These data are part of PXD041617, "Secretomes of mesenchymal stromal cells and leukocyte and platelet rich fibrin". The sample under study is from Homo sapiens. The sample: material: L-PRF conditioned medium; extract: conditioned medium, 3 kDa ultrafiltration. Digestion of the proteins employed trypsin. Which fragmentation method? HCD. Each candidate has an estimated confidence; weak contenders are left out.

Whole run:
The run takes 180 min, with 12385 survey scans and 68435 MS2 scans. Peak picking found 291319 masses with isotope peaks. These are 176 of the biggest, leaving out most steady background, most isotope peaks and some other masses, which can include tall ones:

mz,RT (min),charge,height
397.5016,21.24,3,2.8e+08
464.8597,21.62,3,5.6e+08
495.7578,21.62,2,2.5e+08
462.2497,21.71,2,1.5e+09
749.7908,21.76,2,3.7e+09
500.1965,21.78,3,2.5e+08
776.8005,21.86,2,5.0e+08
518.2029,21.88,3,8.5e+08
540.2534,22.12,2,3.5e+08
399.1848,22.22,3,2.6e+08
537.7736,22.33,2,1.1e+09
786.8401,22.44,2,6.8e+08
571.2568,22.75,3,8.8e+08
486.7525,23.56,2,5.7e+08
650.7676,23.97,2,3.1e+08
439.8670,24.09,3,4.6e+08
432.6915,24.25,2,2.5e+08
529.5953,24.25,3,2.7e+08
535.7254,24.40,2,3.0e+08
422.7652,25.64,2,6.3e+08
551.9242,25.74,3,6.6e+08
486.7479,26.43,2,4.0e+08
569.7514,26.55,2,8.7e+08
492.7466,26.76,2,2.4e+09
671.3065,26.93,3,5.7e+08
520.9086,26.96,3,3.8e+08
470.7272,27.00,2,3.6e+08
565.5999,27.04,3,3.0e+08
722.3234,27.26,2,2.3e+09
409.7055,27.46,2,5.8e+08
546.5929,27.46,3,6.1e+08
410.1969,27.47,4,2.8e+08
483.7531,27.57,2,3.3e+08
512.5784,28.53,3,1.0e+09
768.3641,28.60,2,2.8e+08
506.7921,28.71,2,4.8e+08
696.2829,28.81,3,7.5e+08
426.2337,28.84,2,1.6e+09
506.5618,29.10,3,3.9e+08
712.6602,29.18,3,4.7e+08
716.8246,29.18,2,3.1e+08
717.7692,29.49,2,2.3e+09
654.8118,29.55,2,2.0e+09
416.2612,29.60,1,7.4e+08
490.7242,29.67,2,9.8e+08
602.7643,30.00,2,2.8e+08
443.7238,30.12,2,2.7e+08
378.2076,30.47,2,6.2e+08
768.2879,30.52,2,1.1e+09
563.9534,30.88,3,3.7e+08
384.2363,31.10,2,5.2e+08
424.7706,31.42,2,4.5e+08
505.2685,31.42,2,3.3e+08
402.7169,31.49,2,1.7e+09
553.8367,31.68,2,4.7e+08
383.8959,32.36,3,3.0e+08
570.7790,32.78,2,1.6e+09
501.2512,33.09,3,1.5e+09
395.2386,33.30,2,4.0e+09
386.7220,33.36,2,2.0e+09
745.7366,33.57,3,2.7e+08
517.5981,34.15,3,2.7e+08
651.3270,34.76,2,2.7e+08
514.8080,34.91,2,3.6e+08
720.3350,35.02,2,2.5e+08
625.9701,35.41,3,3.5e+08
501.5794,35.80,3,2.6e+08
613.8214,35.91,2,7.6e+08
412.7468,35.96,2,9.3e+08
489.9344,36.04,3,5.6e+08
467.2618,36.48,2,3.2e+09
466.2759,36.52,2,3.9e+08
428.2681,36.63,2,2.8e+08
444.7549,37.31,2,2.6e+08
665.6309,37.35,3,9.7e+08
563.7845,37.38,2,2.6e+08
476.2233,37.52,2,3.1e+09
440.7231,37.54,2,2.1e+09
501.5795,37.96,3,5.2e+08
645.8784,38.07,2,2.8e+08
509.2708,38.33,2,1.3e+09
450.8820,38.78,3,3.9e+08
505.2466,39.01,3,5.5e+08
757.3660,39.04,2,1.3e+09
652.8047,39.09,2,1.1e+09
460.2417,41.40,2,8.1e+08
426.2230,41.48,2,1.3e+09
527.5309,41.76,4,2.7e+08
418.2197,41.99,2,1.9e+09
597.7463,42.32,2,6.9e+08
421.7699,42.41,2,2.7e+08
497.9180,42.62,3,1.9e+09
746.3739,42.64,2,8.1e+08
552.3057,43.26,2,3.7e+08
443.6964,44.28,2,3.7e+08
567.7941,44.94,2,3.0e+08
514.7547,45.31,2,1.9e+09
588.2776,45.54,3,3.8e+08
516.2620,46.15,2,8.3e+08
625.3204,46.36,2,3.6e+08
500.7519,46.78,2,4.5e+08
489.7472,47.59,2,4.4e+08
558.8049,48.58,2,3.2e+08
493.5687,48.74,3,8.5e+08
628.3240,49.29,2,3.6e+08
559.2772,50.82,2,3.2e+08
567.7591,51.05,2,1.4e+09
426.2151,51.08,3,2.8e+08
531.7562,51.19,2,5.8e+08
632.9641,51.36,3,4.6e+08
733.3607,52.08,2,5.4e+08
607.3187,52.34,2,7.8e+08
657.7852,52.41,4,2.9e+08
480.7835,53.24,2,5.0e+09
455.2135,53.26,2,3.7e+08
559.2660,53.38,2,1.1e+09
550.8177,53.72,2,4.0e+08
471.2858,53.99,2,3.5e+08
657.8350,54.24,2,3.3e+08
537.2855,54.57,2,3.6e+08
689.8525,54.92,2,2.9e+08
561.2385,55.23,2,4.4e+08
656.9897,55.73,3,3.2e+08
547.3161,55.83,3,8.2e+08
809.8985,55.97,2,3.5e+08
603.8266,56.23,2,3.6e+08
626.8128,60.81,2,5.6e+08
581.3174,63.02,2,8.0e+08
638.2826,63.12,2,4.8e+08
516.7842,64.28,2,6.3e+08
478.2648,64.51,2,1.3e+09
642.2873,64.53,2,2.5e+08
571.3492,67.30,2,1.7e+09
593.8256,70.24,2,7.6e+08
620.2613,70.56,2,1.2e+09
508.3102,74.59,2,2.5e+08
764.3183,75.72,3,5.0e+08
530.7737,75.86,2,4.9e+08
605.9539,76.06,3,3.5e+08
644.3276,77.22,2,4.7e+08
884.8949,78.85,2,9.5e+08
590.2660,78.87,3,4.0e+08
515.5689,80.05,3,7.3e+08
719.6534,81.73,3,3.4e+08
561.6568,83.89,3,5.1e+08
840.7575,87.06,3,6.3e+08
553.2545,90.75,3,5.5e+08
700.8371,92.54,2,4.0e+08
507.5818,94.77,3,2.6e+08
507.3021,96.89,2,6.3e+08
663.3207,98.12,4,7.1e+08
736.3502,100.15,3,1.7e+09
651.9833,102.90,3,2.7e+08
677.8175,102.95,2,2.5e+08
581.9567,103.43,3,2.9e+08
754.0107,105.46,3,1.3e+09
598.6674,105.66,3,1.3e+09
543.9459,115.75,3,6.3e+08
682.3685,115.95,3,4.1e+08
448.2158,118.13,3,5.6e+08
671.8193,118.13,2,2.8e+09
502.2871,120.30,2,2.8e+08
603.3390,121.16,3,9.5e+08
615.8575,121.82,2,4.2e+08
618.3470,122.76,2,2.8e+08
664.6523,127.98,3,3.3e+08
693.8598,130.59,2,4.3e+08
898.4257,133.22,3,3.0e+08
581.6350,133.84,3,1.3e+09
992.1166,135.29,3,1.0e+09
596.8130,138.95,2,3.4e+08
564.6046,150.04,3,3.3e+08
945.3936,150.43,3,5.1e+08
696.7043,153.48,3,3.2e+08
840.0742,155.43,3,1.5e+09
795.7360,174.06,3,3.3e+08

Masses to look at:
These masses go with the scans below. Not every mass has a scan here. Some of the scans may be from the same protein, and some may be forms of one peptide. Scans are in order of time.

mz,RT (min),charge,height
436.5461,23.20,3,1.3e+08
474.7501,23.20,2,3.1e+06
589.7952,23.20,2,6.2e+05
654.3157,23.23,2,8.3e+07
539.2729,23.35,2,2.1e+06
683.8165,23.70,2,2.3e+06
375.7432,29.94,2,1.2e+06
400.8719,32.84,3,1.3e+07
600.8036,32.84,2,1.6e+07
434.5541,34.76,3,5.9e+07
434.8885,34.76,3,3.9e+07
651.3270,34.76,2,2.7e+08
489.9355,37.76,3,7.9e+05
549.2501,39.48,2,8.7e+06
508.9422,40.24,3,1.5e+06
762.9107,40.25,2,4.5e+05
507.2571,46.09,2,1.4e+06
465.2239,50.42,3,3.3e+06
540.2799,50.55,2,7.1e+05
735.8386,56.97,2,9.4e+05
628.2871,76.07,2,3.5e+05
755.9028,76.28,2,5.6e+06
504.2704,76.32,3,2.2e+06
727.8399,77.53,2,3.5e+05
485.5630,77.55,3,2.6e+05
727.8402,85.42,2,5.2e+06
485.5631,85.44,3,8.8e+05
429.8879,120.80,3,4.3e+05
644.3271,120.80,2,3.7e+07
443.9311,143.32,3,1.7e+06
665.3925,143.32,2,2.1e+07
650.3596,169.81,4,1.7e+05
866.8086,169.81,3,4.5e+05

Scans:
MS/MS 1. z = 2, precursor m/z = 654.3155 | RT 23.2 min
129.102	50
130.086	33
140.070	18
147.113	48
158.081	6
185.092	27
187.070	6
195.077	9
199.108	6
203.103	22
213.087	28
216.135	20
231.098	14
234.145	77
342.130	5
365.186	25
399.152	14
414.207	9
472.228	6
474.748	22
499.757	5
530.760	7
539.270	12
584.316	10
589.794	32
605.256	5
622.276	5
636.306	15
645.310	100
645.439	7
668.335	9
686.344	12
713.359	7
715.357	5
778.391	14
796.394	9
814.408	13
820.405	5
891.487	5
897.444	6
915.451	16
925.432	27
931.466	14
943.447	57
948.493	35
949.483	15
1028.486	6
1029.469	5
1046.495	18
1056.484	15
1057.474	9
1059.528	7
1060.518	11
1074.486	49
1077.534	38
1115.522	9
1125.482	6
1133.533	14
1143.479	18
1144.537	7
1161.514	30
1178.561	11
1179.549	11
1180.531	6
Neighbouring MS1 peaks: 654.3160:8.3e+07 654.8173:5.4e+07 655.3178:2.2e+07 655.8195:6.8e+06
Leading candidate: ETEGLRQEMSK
Chance of being right: 99%
Other possibilities: none
Marked peaks: 645.31 [precursor-H2O 2+], 234.15 [y2], 943.45 [b8], 129.10 [y1-H2O], 1074.49 [b9], 147.11 [y1], 1077.53 [y9], 948.49 [y8], 130.09 [y1-NH3], 589.79 [y10 2+], 1161.51 [b10], 213.09 [b2-H2O], 925.43 [b8-H2O], 365.19 [y3], 203.10 [a2], 474.75 [y8 2+], 216.14 [y2-H2O], 1046.50 [a9], 915.45 [a8], 1056.48 [b9-H2O], 931.47 [y8-NH3], 231.10 [b2], 778.39 [y6], 399.15 [b4-H2O], 814.41 [b7], 686.34 [b6], 539.27 [y9 2+], 1060.52 [y9-NH3], 796.39 [b7-H2O], 668.34 [b6-H2O], 1057.47 [b9-NH3], 414.21 [internal-RQE], 530.76 [y9-NH3 2+], 1059.53 [y9-H2O], 472.23 [b8 2+], 187.07 [internal-EG], 622.28 [y5], 605.26 [y5-NH3], 342.13 [b3-H2O]

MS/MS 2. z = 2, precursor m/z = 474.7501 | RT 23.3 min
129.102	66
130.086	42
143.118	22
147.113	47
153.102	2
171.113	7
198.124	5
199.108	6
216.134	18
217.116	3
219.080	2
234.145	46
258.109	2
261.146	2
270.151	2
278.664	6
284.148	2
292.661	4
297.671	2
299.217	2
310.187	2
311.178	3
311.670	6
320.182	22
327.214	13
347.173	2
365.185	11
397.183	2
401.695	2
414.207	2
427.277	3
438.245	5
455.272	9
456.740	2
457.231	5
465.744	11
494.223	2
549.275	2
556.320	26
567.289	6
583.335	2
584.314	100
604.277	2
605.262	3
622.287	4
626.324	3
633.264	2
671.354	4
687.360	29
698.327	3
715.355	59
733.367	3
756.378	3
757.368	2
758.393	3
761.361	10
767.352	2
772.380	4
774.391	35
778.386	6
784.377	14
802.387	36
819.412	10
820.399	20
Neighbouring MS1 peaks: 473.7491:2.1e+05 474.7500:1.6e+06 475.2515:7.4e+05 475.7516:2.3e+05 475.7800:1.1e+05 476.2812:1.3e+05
Against scan 1, the neutral mass is about 359.13 Da lighter. The two peak together, so the shorter may have broken off the longer in the ion source. Recurring here: scan 1's y1, y2, y3, y5 and y6. Shifted by that mass, divided by the ion's charge: scan 1's b6 to 327.21 (b3 here), b7 to 455.27 (b4 here), b8 to 584.31 (b5 here), b8 2+ to 292.66 (b5 2+ here), b9 to 715.36 (b6 here).
Leading candidate: GLRQEMSK
Chance of being right: 99%
Other possibilities: none
Marked peaks: 584.31 [b5], 129.10 [y1-H2O], 715.36 [b6], 147.11 [y1], 234.15 [y2], 130.09 [y1-NH3], 802.39 [b7], 774.39 [a7], 687.36 [a6], 556.32 [a5], 143.12 [a2], 216.13 [y2-H2O], 784.38 [b7-H2O], 327.21 [b3], 365.19 [y3], 465.74 [precursor-H2O 2+], 761.36 [y6-NH3], 455.27 [b4], 171.11 [b2], 567.29 [b5-NH3], 778.39 [y6], 438.25 [b4-NH3], 622.29 [y5], 292.66 [b5 2+], 427.28 [a4], 217.12 [y2-NH3], 698.33 [b6-NH3], 605.26 [y5-NH3], 414.21 [internal-RQE], 310.19 [b3-NH3], 401.70 [b7 2+], 347.17 [y3-H2O], 284.15 [b5-NH3 2+], 219.08 [internal-MS], 153.10 [b2-H2O], 258.11 [internal-QE], 299.22 [a3], 604.28 [y5-H2O], 494.22 [y4]

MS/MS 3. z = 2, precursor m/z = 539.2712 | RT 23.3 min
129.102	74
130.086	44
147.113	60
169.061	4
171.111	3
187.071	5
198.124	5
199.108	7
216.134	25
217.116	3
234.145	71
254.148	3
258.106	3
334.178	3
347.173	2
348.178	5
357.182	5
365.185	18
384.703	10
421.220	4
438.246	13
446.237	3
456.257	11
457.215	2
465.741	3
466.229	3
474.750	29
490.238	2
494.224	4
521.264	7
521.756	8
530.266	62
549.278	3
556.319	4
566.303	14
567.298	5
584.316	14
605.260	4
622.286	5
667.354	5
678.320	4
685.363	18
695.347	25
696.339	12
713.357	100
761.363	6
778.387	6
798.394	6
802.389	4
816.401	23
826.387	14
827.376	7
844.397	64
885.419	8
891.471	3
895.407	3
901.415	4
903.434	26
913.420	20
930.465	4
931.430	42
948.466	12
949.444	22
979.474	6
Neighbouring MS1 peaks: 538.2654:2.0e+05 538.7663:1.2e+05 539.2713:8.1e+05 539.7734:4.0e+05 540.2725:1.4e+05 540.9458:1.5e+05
Relative to scan 2, the neutral mass is about 129.04 Da heavier. The peaks in common include scan 2's y1, y2, y3, y4, y5 and y6. Moved by the same mass, divided by the ion's charge: that scan's b3 to 456.26 (b4 here), b4 to 584.32 (b5 here), b5 to 713.36 (b6 here), b5 2+ to 357.18 (b6 2+ here), b6 to 844.40 (b7 here).
Leading candidate: EGLRQEMSK
Chance of being right: 99%
Other possibilities: none
Marked peaks: 713.36 [b6], 129.10 [y1-H2O], 234.15 [y2], 844.40 [b7], 530.27 [precursor-H2O 2+], 147.11 [y1], 130.09 [y1-NH3], 931.43 [b8], 474.75 [y8 2+], 903.43 [a8], 216.13 [y2-H2O], 695.35 [b6-H2O], 816.40 [a7], 913.42 [b8-H2O], 685.36 [a6], 365.19 [y3], 826.39 [b7-H2O], 584.32 [b5], 566.30 [b5-H2O], 438.25 [b4-H2O], 456.26 [b4], 827.38 [b7-NH3], 761.36 [y6-NH3], 778.39 [y6], 357.18 [b6 2+], 187.07 [b2], 622.29 [y5], 348.18 [b6-H2O 2+], 494.22 [y4], 605.26 [y5-NH3], 169.06 [b2-H2O], 556.32 [a5], 891.47 [y7], 217.12 [y2-NH3], 171.11 [internal-GL], 465.74 [y8-H2O 2+], 258.11 [internal-QE], 446.24 [y7 2+], 347.17 [y3-H2O], 457.22 [b8-H2O 2+]

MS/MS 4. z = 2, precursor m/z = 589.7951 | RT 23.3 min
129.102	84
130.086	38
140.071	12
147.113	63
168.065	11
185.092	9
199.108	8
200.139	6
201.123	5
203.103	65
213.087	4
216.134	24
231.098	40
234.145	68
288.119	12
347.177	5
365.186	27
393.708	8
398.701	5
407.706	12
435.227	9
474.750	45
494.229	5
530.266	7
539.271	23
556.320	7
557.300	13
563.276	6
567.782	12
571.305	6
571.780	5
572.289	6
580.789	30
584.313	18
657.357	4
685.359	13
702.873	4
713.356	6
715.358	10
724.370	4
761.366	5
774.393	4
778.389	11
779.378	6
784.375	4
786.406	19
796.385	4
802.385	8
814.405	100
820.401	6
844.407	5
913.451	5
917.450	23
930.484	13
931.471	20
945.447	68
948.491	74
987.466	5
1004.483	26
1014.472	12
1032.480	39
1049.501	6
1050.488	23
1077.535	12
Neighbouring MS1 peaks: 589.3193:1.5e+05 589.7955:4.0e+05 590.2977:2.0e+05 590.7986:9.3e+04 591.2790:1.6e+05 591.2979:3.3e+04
Relative to scan 3, the neutral mass is about 101.05 Da heavier. Recurring here: that scan's y1, y2, y3, y4, y6 and y8 2+. Moved by the same mass, divided by the ion's charge: scan 3's b2 to 288.12 (b3 here), b4 to 557.30 (b5 here), b5 to 685.36 (b6 here), b6 to 814.41 (b7 here), b6 2+ to 407.71 (b7 2+ here).
Leading candidate: TEGLRQEMSK
Chance of being right: 99%
Other possibilities: none
Marked peaks: 814.41 [b7], 129.10 [y1-H2O], 948.49 [y8], 234.15 [y2], 945.45 [b8], 203.10 [a2], 147.11 [y1], 474.75 [y8 2+], 231.10 [b2], 1032.48 [b9], 130.09 [y1-NH3], 580.79 [precursor-H2O 2+], 365.19 [y3], 1004.48 [a9], 216.13 [y2-H2O], 917.45 [a8], 539.27 [y9 2+], 931.47 [y8-NH3], 786.41 [a7], 685.36 [b6], 930.48 [y8-H2O], 557.30 [b5], 407.71 [b7 2+], 1077.54 [y9], 1014.47 [b9-H2O], 288.12 [b3], 778.39 [y6], 530.27 [y9-H2O 2+], 347.18 [y3-H2O], 398.70 [b7-H2O 2+], 761.37 [y6-NH3], 494.23 [y4], 213.09 [b2-H2O]

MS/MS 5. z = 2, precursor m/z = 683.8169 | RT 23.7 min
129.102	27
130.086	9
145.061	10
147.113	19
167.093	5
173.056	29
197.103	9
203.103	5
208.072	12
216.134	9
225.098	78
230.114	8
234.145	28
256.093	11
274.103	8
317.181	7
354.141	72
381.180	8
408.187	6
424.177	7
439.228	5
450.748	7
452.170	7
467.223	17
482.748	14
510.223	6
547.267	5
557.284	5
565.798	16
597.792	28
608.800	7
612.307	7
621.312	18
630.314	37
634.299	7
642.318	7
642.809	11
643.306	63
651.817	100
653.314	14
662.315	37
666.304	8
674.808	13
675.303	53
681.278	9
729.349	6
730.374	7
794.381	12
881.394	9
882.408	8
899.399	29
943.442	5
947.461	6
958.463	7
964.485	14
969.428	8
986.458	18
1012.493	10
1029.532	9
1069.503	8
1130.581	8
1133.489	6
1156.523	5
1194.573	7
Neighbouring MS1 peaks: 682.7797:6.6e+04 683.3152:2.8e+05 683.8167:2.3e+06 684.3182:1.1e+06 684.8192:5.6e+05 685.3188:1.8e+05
Against scan 1, this peptide measures about 59.00 Da heavier. Recurring here: scan 1's y1 and y2. Moved by the same mass: that scan's b9 to 1133.49.
Leading candidate: (+43.01)-ETEGLRQEM(+15.99)SK
Chance of being right: 85%
Other possibilities: none
Marked peaks: 651.82 [precursor-CH4SO 2+], 675.30 [precursor-NH3 2+], 173.06 [b1], 234.15 [y2], 597.79 [y10 2+], 129.10 [y1-H2O], 147.11 [y1], 986.46 [b8], 964.49 [y8], 482.75 [y8 2+], 674.81 [precursor-H2O 2+], 794.38 [y6], 256.09 [b2-H2O], 145.06 [a1], 216.13 [y2-H2O], 1029.53 [y9-CH4SO], 130.09 [y1-NH3], 274.10 [b2], 1130.58 [y10-CH4SO], 381.18 [y3], 969.43 [b8-NH3], 450.75 [y8-CH4SO 2+], 317.18 [y3-CH4SO], 1194.57 [y10], 958.46 [a8], 1133.49 [b9], 510.22 [y4], 947.46 [y8-NH3], 729.35 [b6], 547.27 [y9 2+], 1156.52 [b10-CH4SO]

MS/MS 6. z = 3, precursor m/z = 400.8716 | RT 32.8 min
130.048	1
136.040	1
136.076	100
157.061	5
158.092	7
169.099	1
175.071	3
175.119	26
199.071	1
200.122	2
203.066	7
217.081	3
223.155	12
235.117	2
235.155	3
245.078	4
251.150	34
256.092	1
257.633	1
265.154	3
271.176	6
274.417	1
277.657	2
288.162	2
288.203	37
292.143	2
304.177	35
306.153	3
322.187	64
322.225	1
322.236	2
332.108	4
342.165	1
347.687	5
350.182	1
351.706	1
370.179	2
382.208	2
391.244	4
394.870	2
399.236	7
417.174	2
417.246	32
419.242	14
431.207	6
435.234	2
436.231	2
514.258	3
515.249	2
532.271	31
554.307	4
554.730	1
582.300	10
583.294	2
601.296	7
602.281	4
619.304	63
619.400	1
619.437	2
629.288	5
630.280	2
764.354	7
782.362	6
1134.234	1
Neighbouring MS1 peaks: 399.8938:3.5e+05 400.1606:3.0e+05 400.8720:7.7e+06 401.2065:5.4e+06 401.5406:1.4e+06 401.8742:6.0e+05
Leading candidate: HLAPYSDELR
Chance of being right: 99%
Other possibilities: none
Marked peaks: 136.08 [imm(Y)], 322.19 [b3], 619.30 [y5], 288.20 [y2], 304.18 [b3-H2O], 251.15 [b2], 417.25 [y3], 532.27 [y4], 175.12 [y1], 419.24 [b4], 223.16 [a2], 582.30 [b5], 399.24 [y3-H2O], 764.35 [y6-H2O], 601.30 [y5-H2O], 158.09 [y1-NH3], 203.07 [internal-SD], 431.21 [y7-H2O 2+], 271.18 [y2-NH3], 782.36 [y6], 332.11 [internal-SDE], 391.24 [a4], 554.31 [a5], 245.08 [internal-DE], 602.28 [y5-NH3], 175.07 [internal-SD-CO], 217.08 [internal-DE-CO], 514.26 [y4-H2O], 515.25 [y4-NH3], 200.12 [y3-H2O 2+], 394.87 [precursor-H2O 3+], 257.63 [y4-H2O 2+], 169.10 [internal-AP]

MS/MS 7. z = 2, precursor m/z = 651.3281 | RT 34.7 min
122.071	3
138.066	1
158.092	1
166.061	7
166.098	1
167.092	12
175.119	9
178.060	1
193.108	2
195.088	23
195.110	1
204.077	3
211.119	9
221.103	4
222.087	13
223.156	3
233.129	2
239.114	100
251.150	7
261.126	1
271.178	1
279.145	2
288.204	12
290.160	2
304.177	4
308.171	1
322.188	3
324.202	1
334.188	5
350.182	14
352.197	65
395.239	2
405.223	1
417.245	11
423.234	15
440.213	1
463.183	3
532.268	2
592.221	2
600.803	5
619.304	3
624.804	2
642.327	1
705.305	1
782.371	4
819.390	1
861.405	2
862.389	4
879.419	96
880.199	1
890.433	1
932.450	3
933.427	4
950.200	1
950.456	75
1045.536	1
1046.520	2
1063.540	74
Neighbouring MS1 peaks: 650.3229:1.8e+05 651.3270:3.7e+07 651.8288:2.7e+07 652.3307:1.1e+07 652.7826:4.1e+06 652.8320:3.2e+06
Against scan 6, the neutral mass is about 101.05 Da heavier. Shared peaks include that scan's y1, y2, y3, y4, y5 and y6. Moved by the same mass: that scan's b2 to 352.20 (b3 here), b3 to 423.23 (b4 here).
Leading candidate: THLAPYSDELR
Chance of being right: 99%
Other possibilities: none
Marked peaks: 239.11 [b2], 879.42 [y7], 950.46 [y8], 1063.54 [y9], 352.20 [b3], 423.23 [b4], 288.20 [y2], 417.25 [y3], 211.12 [a2], 175.12 [y1], 251.15 [internal-HL], 600.80 [y10 2+], 334.19 [b3-H2O], 862.39 [y7-NH3], 933.43 [y8-NH3], 782.37 [y6], 221.10 [b2-H2O], 932.45 [y8-H2O], 223.16 [internal-HL-CO], 463.18 [internal-PYSD], 619.30 [y5], 322.19 [internal-HLA], 592.22 [internal-PYSDE], 532.27 [y4], 395.24 [a4], 1046.52 [y9-NH3], 861.41 [y7-H2O], 705.31 [internal-PYSDEL], 440.21 [y7 2+], 158.09 [y1-NH3], 405.22 [b4-H2O], 1045.54 [y9-H2O], 324.20 [a3], 271.18 [y2-NH3], 642.33 [precursor-H2O 2+]

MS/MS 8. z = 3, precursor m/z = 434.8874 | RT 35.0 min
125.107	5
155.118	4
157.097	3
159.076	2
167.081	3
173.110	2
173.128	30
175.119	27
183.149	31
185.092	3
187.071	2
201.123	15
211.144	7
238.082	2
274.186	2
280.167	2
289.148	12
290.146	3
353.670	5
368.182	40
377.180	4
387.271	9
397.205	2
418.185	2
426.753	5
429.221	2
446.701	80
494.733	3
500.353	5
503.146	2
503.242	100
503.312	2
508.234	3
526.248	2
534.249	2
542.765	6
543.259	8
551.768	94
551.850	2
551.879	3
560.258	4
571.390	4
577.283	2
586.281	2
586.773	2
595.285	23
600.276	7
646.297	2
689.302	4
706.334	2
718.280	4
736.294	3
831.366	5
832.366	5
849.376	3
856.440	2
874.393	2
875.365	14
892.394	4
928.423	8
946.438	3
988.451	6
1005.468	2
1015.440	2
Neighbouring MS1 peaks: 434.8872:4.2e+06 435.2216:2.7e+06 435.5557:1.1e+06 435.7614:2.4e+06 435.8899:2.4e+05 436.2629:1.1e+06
Leading candidate: LSPLGEEMRDR
Chance of being right: 99%
Other possibilities: none
Marked peaks: 503.24 [y8 2+], 551.77 [y9 2+], 446.70 [y7 2+], 368.18 [y9 3+], 183.15 [internal-PL-CO], 173.13 [a2], 175.12 [y1], 595.29 [y10 2+], 201.12 [b2], 875.37 [y7-NH3], 289.15 [y4 2+], 543.26 [y9-NH3 2+], 211.14 [internal-PL], 988.45 [y8-NH3], 542.77 [y9-H2O 2+], 353.67 [y5 2+], 689.30 [y5-NH3], 560.26 [y4-NH3], 892.39 [y7], 494.73 [y8-NH3 2+], 167.08 [internal-SP-H2O], 157.10 [internal-SP-CO], 290.15 [y2], 185.09 [internal-SP], 586.28 [y10-H2O 2+], 429.22 [y3-NH3], 187.07 [internal-GE], 577.28 [y4], 586.77 [y10-NH3 2+], 159.08 [internal-GE-CO], 397.21 [internal-PLGE], 706.33 [y5], 418.19 [y6 2+], 526.25 [internal-PLGEE], 1005.47 [y8], 280.17 [b3-H2O]

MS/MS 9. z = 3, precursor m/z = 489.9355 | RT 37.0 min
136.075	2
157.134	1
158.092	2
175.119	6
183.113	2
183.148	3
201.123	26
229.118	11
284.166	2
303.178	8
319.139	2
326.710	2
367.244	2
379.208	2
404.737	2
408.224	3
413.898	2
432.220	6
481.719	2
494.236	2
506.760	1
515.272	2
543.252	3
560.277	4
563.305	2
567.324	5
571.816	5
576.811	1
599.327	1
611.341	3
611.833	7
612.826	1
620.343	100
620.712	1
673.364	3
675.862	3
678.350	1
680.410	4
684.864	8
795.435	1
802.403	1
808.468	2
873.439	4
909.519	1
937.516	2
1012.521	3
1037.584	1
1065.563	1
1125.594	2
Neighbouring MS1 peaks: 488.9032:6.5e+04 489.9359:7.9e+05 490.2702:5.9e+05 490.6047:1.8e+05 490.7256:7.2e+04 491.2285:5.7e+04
Leading candidate: VEPLRAELQEGAR
Chance of being right: 99%
Other possibilities: none
Marked peaks: 620.34 [y11 2+], 201.12 [a2], 229.12 [b2], 684.86 [y12 2+], 303.18 [y3], 432.22 [y4], 175.12 [y1], 571.82 [y10 2+], 567.32 [internal-PLRAE], 873.44 [y8], 560.28 [y5], 680.41 [internal-PLRAEL], 611.34 [y11-H2O 2+], 543.25 [y5-NH3], 675.86 [y12-H2O 2+], 673.36 [y6], 1012.52 [y9-NH3], 563.31 [y10-NH3 2+], 515.27 [y9 2+], 158.09 [y1-NH3], 367.24 [internal-PLR], 413.90 [y11 3+], 1125.59 [y10-NH3], 802.40 [y7], 506.76 [y9-NH3 2+], 795.44 [b7]

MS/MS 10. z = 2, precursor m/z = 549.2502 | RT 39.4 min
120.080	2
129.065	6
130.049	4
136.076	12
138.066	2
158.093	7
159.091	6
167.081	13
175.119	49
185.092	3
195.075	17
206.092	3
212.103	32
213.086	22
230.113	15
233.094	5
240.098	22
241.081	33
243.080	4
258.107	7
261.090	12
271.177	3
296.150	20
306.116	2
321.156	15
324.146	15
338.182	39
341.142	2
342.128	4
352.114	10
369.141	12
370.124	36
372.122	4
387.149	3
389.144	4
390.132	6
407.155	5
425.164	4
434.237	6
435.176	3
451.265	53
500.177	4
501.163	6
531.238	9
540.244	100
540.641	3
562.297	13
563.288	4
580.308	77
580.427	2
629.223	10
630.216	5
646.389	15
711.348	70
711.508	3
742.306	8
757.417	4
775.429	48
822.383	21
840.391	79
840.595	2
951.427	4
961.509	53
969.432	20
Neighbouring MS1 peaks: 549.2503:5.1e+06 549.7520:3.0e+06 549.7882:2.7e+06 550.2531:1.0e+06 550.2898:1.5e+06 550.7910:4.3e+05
Leading candidate: QEEMELYR
Chance of being right: 99%
Other possibilities: none
Marked peaks: 540.24 [precursor-H2O 2+], 840.39 [y6], 580.31 [y4], 711.35 [y5], 451.27 [y3], 175.12 [y1], 338.18 [y2], 370.12 [b3-NH3], 241.08 [b2-NH3], 240.10 [b2-H2O], 822.38 [y6-H2O], 969.43 [y7], 230.11 [a2], 321.16 [y2-NH3], 562.30 [y4-H2O], 136.08 [imm(Y)], 369.14 [b3-H2O], 261.09 [internal-EM], 629.22 [b5-H2O], 742.31 [b6-H2O], 158.09 [y1-NH3], 258.11 [b2], 390.13 [internal-EEM], 501.16 [b4-NH3], 434.24 [y3-NH3], 233.09 [internal-EM-CO], 372.12 [internal-EEM-H2O], 951.43 [y7-H2O], 243.08 [internal-EM-H2O], 500.18 [b4-H2O], 387.15 [b3]

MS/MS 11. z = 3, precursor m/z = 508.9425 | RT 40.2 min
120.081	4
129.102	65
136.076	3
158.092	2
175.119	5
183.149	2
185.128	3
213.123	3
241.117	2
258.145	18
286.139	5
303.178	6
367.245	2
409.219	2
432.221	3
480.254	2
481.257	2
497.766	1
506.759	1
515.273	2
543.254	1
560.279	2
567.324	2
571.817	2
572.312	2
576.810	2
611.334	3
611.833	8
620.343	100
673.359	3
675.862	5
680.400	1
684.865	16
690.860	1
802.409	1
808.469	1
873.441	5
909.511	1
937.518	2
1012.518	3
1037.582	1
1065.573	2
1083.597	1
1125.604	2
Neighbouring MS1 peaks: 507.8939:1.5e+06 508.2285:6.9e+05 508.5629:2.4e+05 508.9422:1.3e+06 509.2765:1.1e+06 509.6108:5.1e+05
Relative to scan 9, the neutral mass is about 57.02 Da heavier. Shared peaks include scan 9's y5, y6, y7, y8, y9 2+, y10 2+, y11 2+ and y12 2+. Shifted by that mass: that scan's b2 to 286.14.
Leading candidate: (+57.02)-VEPLRAELQEGAR
Chance of being right: 90%
Other possibilities: none
Marked peaks: 620.34 [y11 2+], 129.10 [a1], 258.15 [a2], 684.87 [y12 2+], 611.83 [b10 2+], 303.18 [y3], 675.86 [b12 2+], 286.14 [b2], 175.12 [y1], 873.44 [y8], 432.22 [y4], 673.36 [y6], 611.33 [y11-H2O 2+], 1012.52 [y9-NH3], 571.82 [y10 2+], 567.32 [internal-PLRAE], 560.28 [y5], 515.27 [y9 2+], 158.09 [y1-NH3], 1125.60 [y10-NH3], 367.25 [internal-PLR], 802.41 [y7], 543.25 [y5-NH3], 506.76 [y9-NH3 2+]

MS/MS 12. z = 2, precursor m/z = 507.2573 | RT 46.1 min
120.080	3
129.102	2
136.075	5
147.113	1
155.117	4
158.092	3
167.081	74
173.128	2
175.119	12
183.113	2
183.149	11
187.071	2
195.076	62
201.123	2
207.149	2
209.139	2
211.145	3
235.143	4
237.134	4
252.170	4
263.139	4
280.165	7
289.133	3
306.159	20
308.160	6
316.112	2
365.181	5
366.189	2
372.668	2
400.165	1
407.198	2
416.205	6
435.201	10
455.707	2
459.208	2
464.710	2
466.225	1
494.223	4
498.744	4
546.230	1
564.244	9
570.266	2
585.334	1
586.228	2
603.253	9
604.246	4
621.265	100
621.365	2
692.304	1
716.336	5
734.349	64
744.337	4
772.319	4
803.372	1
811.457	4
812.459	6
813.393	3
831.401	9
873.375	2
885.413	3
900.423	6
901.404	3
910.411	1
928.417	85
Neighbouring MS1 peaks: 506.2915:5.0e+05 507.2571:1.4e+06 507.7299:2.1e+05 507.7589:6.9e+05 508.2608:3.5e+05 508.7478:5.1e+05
Leading candidate: LS(-18.01)PLGEEMR
Chance of being right: 85%
Other possibilities: none
Marked peaks: 621.27 [y5], 167.08 [internal-S(-18.01)P], 734.35 [y6], 306.16 [y2], 175.12 [y1], 183.15 [internal-PL-CO], 435.20 [y3], 603.25 [y5-H2O], 831.40 [y7], 564.24 [y4], 280.17 [b3], 900.42 [y8], 416.21 [y7 2+], 716.34 [y6-H2O], 155.12 [a2], 252.17 [a3], 498.74 [precursor-NH3 2+], 813.39 [y7-H2O], 289.13 [y2-NH3], 158.09 [y1-NH3], 211.15 [internal-PL], 316.11 [internal-GEE], 183.11 [b2], 407.20 [y7-H2O 2+], 187.07 [internal-GE], 546.23 [y4-H2O]

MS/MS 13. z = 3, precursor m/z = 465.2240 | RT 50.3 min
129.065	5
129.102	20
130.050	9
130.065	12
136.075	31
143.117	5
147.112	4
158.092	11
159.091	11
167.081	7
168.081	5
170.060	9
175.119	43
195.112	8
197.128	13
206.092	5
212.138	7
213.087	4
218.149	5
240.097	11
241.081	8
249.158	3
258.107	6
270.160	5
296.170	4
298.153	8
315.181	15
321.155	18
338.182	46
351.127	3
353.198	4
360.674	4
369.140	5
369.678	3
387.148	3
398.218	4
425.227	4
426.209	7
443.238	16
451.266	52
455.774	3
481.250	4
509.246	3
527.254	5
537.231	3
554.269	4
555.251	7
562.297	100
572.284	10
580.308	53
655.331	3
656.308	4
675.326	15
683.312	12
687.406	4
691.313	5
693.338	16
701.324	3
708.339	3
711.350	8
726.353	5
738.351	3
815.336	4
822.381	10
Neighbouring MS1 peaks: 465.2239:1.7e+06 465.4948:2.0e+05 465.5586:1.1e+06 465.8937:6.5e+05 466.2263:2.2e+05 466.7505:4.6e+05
Relative to scan 10, this peptide measures about 296.16 Da heavier. Shared peaks include that scan's y1, y2 and y3.
Leading candidate: KWQEEME(-18.01)LYR
Chance of being right: 55%
Other possibilities: KWQEE(-18.01)MELYR (30%)
The site of the modification is ambiguous.
Marked peaks for the first candidate: 562.30 [y4], 451.27 [y3], 338.18 [y2], 175.12 [y1], 136.08 [imm(Y)], 321.16 [y2-NH3], 443.24 [b3], 693.34 [y5], 315.18 [b2], 675.33 [y5-H2O], 683.31 [b5-H2O], 159.09 [imm(W)], 158.09 [b2 2+], 240.10 [internal-QE-H2O], 822.38 [y6], 572.28 [b4], 298.15 [b2-NH3], 555.25 [b4-NH3], 426.21 [b3-NH3], 258.11 [internal-QE], 369.14 [internal-QEE-H2O], 425.23 [b3-H2O], 554.27 [b4-H2O], 815.34 [b6-NH3], 701.32 [b5], 387.15 [internal-QEE]

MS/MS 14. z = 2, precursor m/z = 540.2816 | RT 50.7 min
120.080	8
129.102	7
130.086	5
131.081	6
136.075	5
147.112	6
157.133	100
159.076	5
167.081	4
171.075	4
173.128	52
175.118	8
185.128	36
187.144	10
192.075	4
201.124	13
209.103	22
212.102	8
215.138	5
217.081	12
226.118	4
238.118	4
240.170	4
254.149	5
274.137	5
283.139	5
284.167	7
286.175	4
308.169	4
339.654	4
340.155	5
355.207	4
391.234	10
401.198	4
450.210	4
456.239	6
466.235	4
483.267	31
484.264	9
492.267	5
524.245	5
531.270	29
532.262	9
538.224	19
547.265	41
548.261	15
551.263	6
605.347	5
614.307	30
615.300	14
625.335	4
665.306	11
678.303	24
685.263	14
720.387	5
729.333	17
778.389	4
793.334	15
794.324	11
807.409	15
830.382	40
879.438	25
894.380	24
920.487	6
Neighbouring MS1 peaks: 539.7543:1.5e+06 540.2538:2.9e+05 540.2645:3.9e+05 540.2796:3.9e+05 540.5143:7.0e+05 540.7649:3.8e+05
Leading candidate: TVTINC(+57.02)PFK
Chance of being right: 95%
Other possibilities: none
Marked peaks: 173.13 [a2], 531.27 [precursor-H2O 2+], 879.44 [y7], 201.12 [b2], 665.31 [y5], 391.23 [y3], 120.08 [imm(F)], 129.10 [y1-H2O], 147.11 [y1], 551.26 [y4], 130.09 [y1-NH3], 778.39 [y6]
Apparently also in the isolation window: ALTDMPQM(+15.99)R [z=2] - 175.12 [y1], 185.13 [b2], 286.18 [b3], 450.21 [y3], 547.27 [y4], 678.30 [y5], 793.33 [y6], 894.38 [y7]

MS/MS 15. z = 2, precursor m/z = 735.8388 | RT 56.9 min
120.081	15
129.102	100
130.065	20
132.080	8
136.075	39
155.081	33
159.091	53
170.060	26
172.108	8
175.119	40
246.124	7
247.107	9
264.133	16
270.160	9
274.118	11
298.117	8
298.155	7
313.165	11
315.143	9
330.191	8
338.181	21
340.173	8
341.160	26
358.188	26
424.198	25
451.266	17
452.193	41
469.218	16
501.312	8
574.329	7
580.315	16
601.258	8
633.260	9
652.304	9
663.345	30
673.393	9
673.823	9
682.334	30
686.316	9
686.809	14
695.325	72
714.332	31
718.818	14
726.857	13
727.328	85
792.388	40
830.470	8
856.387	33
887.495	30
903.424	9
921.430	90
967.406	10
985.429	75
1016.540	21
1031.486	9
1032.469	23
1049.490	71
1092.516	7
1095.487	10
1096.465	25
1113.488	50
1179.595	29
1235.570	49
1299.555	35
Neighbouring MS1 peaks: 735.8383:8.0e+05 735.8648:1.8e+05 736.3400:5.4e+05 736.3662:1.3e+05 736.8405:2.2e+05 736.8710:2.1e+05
Against scan 10, the neutral mass is about 373.18 Da heavier. The peaks in common include scan 10's y1, y2, y3 and y4.
Leading candidate: (+43.01)-KWQEEM(+15.99)ELYR
Chance of being right: 90%
Other possibilities: none
Marked peaks: 921.43 [y7-CH4SO], 727.33 [precursor-NH3 2+], 985.43 [y7], 1049.49 [y8-CH4SO], 159.09 [imm(W)], 1113.49 [y8], 1235.57 [y9-CH4SO], 792.39 [y6-CH4SO], 175.12 [y1], 136.08 [imm(Y)], 1299.56 [y9], 856.39 [y6], 663.35 [y5-CH4SO], 341.16 [b2-NH3], 358.19 [b2], 1096.47 [y8-NH3], 338.18 [y2], 451.27 [y3], 580.32 [y4], 469.22 [b3-NH3], 1095.49 [y8-H2O], 330.19 [a2], 172.11 [b1], 340.17 [b2-H2O]

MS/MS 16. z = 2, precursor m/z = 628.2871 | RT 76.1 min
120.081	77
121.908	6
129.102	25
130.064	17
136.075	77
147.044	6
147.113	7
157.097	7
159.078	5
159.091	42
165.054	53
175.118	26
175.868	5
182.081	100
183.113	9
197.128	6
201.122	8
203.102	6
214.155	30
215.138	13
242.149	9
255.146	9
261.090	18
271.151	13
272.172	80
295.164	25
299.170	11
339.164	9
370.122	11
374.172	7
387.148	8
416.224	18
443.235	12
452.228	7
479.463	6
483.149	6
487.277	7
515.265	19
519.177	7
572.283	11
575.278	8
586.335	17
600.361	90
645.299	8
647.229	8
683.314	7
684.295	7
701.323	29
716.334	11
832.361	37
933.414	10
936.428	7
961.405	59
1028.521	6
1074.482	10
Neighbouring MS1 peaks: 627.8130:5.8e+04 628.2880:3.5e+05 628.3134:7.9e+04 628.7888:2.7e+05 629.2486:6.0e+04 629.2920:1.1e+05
Leading candidate: KWQEEMELY
Chance of being right: 99%
Other possibilities: none
Marked peaks: 182.08 [y1], 136.08 [imm(Y)], 961.41 [b7], 159.09 [imm(W)], 832.36 [b6], 701.32 [b5], 295.16 [y2], 443.24 [b3], 572.28 [b4], 1074.48 [b8], 933.41 [a7], 387.15 [internal-QEE], 374.17 [internal-MEL], 683.31 [b5-H2O], 519.18 [internal-EEME], 684.30 [y5]

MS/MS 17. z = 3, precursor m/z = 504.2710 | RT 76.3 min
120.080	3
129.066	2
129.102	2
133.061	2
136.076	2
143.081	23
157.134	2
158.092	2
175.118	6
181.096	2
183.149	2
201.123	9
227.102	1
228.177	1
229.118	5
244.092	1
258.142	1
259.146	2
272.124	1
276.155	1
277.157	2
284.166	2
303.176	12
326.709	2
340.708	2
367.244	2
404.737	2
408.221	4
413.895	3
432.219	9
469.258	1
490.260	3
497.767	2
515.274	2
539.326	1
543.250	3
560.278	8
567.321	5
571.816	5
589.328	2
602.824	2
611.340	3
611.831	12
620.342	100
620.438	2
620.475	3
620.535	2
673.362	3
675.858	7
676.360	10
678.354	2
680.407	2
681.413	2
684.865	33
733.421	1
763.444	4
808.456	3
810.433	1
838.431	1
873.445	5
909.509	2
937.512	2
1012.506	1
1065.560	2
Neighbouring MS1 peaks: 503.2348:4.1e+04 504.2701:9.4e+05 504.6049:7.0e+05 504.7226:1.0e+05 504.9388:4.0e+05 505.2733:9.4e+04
Against scan 11, this peptide measures about 14.01 Da lighter. Recurring here: scan 11's y4, y5, y6, y8, y9 2+, y10 2+, y11 2+ and y12 2+. Moved by the same mass: scan 11's b2 to 272.12.
Leading candidate: (+43.01)-VEPLRAELQEGAR
Chance of being right: 90%
Other possibilities: none
Marked peaks: 620.34 [y11 2+], 684.87 [y12 2+], 143.08 [b1], 303.18 [y3], 611.83 [y11-NH3 2+], 676.36 [y12-H2O 2+ 13C], 432.22 [y4], 560.28 [y5], 675.86 [y12-H2O 2+], 175.12 [y1], 873.45 [y8], 571.82 [y10 2+], 567.32 [internal-PLRAE], 611.34 [y11-H2O 2+], 673.36 [y6], 413.90 [y11 3+], 543.25 [y5-NH3], 158.09 [y1-NH3], 515.27 [y9 2+], 367.24 [internal-PLR], 680.41 [internal-PLRAEL], 129.07 [internal-GA], 1012.51 [y9-NH3], 272.12 [b2], 227.10 [internal-EP]

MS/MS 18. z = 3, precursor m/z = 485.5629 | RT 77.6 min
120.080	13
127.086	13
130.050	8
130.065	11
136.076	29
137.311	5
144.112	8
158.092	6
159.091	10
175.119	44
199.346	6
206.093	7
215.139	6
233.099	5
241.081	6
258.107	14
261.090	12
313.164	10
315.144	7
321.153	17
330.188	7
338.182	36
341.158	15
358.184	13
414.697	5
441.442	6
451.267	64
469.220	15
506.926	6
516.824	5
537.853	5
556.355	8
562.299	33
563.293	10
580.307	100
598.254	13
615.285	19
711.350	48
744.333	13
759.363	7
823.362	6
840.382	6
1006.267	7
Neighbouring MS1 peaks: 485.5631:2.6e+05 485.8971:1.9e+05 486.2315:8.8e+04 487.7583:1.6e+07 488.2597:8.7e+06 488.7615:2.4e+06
Against scan 15, the neutral mass is about 16.00 Da lighter. The peaks in common include scan 15's b2, y1, y2, y3 and y4. Moved by the same mass: scan 15's y6 to 840.38.
Leading candidate: (+43.01)-KWQEEMELYR
Chance of being right: 90%
Other possibilities: none
Marked peaks: 580.31 [y4], 451.27 [y3], 711.35 [y5], 175.12 [y1], 338.18 [y2], 562.30 [y4-H2O], 136.08 [imm(Y)], 615.29 [b4], 321.15 [y2-NH3], 341.16 [b2-NH3], 469.22 [b3-NH3], 258.11 [internal-QE], 358.18 [b2], 744.33 [b5], 598.25 [b4-NH3], 261.09 [internal-EM], 563.29 [y4-NH3], 159.09 [imm(W)], 144.11 [a1], 330.19 [a2], 315.14 [internal-WQ], 840.38 [y6], 158.09 [y1-NH3], 823.36 [y6-NH3]

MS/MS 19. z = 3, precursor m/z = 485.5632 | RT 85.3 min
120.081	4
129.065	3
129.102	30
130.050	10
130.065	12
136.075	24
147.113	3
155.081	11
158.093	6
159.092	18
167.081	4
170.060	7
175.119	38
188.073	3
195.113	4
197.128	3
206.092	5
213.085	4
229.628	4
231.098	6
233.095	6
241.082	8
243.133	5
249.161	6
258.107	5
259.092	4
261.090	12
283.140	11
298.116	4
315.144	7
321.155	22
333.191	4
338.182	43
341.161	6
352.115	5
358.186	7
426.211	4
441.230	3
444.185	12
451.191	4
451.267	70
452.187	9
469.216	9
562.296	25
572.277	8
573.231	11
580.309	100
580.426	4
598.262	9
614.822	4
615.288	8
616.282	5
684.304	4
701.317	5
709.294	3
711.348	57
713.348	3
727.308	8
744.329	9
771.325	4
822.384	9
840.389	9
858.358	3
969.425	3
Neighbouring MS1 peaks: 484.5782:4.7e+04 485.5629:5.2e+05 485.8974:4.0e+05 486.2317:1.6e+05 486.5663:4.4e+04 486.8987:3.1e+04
Same precursor as scan 18, but 8 min later. Shared peaks include scan 18's b4, b5, y1, y2, y3, y4, y5 and y6.
Leading candidate: (+43.01)-KWQEEMELYR
Chance of being right: 85%
Other possibilities: none
Marked peaks: 580.31 [y4], 451.27 [y3], 711.35 [y5], 338.18 [y2], 175.12 [y1], 562.30 [y4-H2O], 136.08 [imm(Y)], 321.16 [y2-NH3], 159.09 [imm(W)], 444.19 [internal-WQE], 261.09 [internal-EM], 573.23 [internal-WQEE], 598.26 [b4-NH3], 744.33 [b5], 840.39 [y6], 469.22 [b3-NH3], 822.38 [y6-H2O], 615.29 [b4], 727.31 [b5-NH3], 241.08 [internal-EE-H2O], 315.14 [internal-WQ], 358.19 [b2], 341.16 [b2-NH3], 158.09 [y1-NH3], 233.10 [internal-EM-CO], 231.10 [internal-EE-CO], 243.13 [internal-EL], 258.11 [internal-QE], 259.09 [internal-EE], 969.43 [y7]

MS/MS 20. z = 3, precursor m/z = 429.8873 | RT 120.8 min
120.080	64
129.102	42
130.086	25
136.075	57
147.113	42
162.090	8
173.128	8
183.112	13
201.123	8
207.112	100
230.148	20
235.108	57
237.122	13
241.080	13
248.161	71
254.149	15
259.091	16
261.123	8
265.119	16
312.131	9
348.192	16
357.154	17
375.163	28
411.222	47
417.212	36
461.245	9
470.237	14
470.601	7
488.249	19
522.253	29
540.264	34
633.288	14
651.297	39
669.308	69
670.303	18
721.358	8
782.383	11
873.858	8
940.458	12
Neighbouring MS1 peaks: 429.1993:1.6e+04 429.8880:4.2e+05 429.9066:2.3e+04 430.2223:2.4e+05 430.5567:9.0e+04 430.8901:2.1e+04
Leading candidate: SFLSALEEYTK
Chance of being right: 99%
Other possibilities: none
Marked peaks: 207.11 [a2], 248.16 [y2], 669.31 [y5], 120.08 [imm(F)], 136.08 [imm(Y)], 235.11 [b2], 411.22 [y3], 129.10 [y1-H2O], 147.11 [y1], 651.30 [y5-H2O], 417.21 [b4-H2O], 540.26 [y4], 522.25 [y4-H2O], 130.09 [y1-NH3], 230.15 [y2-H2O], 488.25 [b5-H2O], 348.19 [b3], 265.12 [internal-YT], 259.09 [internal-EE], 241.08 [internal-EE-H2O], 237.12 [internal-YT-CO], 183.11 [internal-LS-H2O], 940.46 [y8], 782.38 [y6], 173.13 [internal-LS-CO], 201.12 [internal-LS]

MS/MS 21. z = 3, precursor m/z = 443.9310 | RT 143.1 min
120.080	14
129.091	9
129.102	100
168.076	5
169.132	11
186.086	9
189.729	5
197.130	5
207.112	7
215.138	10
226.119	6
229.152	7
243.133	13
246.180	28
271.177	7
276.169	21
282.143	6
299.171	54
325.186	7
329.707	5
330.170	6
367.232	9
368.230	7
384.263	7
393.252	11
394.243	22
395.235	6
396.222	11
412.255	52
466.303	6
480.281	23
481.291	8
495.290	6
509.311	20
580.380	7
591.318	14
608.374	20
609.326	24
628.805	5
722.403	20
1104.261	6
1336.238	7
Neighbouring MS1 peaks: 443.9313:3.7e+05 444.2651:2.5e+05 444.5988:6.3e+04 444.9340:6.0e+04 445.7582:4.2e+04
Leading candidate: QGLLPVLESFKV
Chance of being right: 99%
Other possibilities: none
Marked peaks: 299.17 [b3], 412.26 [b4], 246.18 [y2], 609.33 [y5], 480.28 [y4], 394.24 [b4-H2O], 276.17 [internal-FK], 608.37 [b6], 722.40 [y6], 509.31 [b5], 591.32 [y5-H2O], 120.08 [imm(F)], 243.13 [internal-LE], 393.25 [y3], 215.14 [internal-LE-CO], 186.09 [b2], 271.18 [a3], 580.38 [a6], 229.15 [y2-NH3], 384.26 [a4], 395.24 [b4-NH3], 282.14 [b3-NH3], 197.13 [y3 2+], 168.08 [b2-H2O]

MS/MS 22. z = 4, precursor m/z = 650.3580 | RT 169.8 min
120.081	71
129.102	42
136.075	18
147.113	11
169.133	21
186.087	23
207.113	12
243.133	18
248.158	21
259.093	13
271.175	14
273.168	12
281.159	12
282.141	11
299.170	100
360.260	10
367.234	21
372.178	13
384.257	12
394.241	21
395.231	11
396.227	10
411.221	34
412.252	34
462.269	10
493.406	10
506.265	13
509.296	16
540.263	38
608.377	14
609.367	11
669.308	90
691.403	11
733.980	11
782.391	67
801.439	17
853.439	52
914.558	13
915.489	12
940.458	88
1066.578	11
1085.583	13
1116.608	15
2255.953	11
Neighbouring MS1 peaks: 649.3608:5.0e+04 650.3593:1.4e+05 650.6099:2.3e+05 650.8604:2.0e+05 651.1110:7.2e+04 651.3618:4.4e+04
Relative to scan 21, the neutral mass is about 1268.63 Da heavier. Recurring here: scan 21's b2, b3, b4 and b6.
Leading candidate: QGLLPVLESFKVSFLSALEEYTK
Chance of being right: 99%
Other possibilities: none
Marked peaks: 299.17 [b3], 669.31 [y5], 940.46 [y8], 120.08 [imm(F)], 782.39 [y6], 853.44 [y7], 129.10 [y1-H2O], 540.26 [y4], 412.25 [b4], 411.22 [y3], 186.09 [b2], 394.24 [b4-H2O], 248.16 [y2], 136.08 [imm(Y)], 243.13 [internal-LE], 271.18 [a3], 608.38 [b6], 1085.58 [b20-H2O 2+], 372.18 [internal-LEE], 259.09 [internal-EE], 281.16 [b3-H2O], 384.26 [a4], 282.14 [b3-NH3], 1066.58 [b10-H2O], 147.11 [y1], 395.23 [b4-NH3], 462.27 [internal-SFKV]

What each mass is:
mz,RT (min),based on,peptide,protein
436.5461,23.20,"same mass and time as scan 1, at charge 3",ETEGLRQEMSK,APOA1
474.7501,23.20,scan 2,GLRQEMSK,APOA1
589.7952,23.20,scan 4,TEGLRQEMSK,APOA1
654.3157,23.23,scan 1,ETEGLRQEMSK,APOA1
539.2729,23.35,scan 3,EGLRQEMSK,APOA1
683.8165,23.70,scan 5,(+43.01)-ETEGLRQEM(+15.99)SK,APOA1
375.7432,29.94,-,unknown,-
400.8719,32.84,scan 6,HLAPYSDELR,APOA1
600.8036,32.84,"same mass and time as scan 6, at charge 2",HLAPYSDELR,APOA1
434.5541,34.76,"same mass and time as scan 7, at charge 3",THLAPYSDELR,APOA1
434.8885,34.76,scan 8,LSPLGEEMRDR,APOA1
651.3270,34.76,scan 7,THLAPYSDELR,APOA1
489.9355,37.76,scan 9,VEPLRAELQEGAR,APOA1
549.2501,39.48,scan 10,QEEMELYR,APOA1
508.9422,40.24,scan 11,(+57.02)-VEPLRAELQEGAR,APOA1
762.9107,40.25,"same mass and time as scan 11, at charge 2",(+57.02)-VEPLRAELQEGAR,APOA1
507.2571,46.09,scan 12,LS(-18.01)PLGEEMR,APOA1
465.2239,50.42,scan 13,KWQEEME(-18.01)LYR (site uncertain),APOA1
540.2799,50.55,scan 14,TVTINC(+57.02)PFK,PIGR
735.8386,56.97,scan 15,(+43.01)-KWQEEM(+15.99)ELYR,APOA1
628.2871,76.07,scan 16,KWQEEMELY,APOA1
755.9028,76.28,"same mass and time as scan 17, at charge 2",(+43.01)-VEPLRAELQEGAR,APOA1
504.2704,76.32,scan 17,(+43.01)-VEPLRAELQEGAR,APOA1
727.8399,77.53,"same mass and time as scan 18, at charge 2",(+43.01)-KWQEEMELYR,APOA1
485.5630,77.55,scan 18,(+43.01)-KWQEEMELYR,APOA1
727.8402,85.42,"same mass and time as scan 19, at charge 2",(+43.01)-KWQEEMELYR,APOA1
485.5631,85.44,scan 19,(+43.01)-KWQEEMELYR,APOA1
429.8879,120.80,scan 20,SFLSALEEYTK,APOA1
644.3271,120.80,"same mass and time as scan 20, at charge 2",SFLSALEEYTK,APOA1
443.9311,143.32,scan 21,QGLLPVLESFKV,APOA1
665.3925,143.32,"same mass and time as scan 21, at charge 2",QGLLPVLESFKV,APOA1
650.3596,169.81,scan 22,QGLLPVLESFKVSFLSALEEYTK,APOA1
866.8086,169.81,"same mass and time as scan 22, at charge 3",QGLLPVLESFKVSFLSALEEYTK,APOA1

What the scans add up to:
- Scans 1, 2, 3, 4, 5, 6, 7, 8, 9, 10, 11, 12, 13, 15, 16, 17, 18, 19, 20, 21 and 22: 15 peptides of Apolipoprotein A-I (APOA1, P02647). These scans cover residues 102-112, 131-140, 143-155, 165-175, 185-195 and 240-262 of its 267 residues.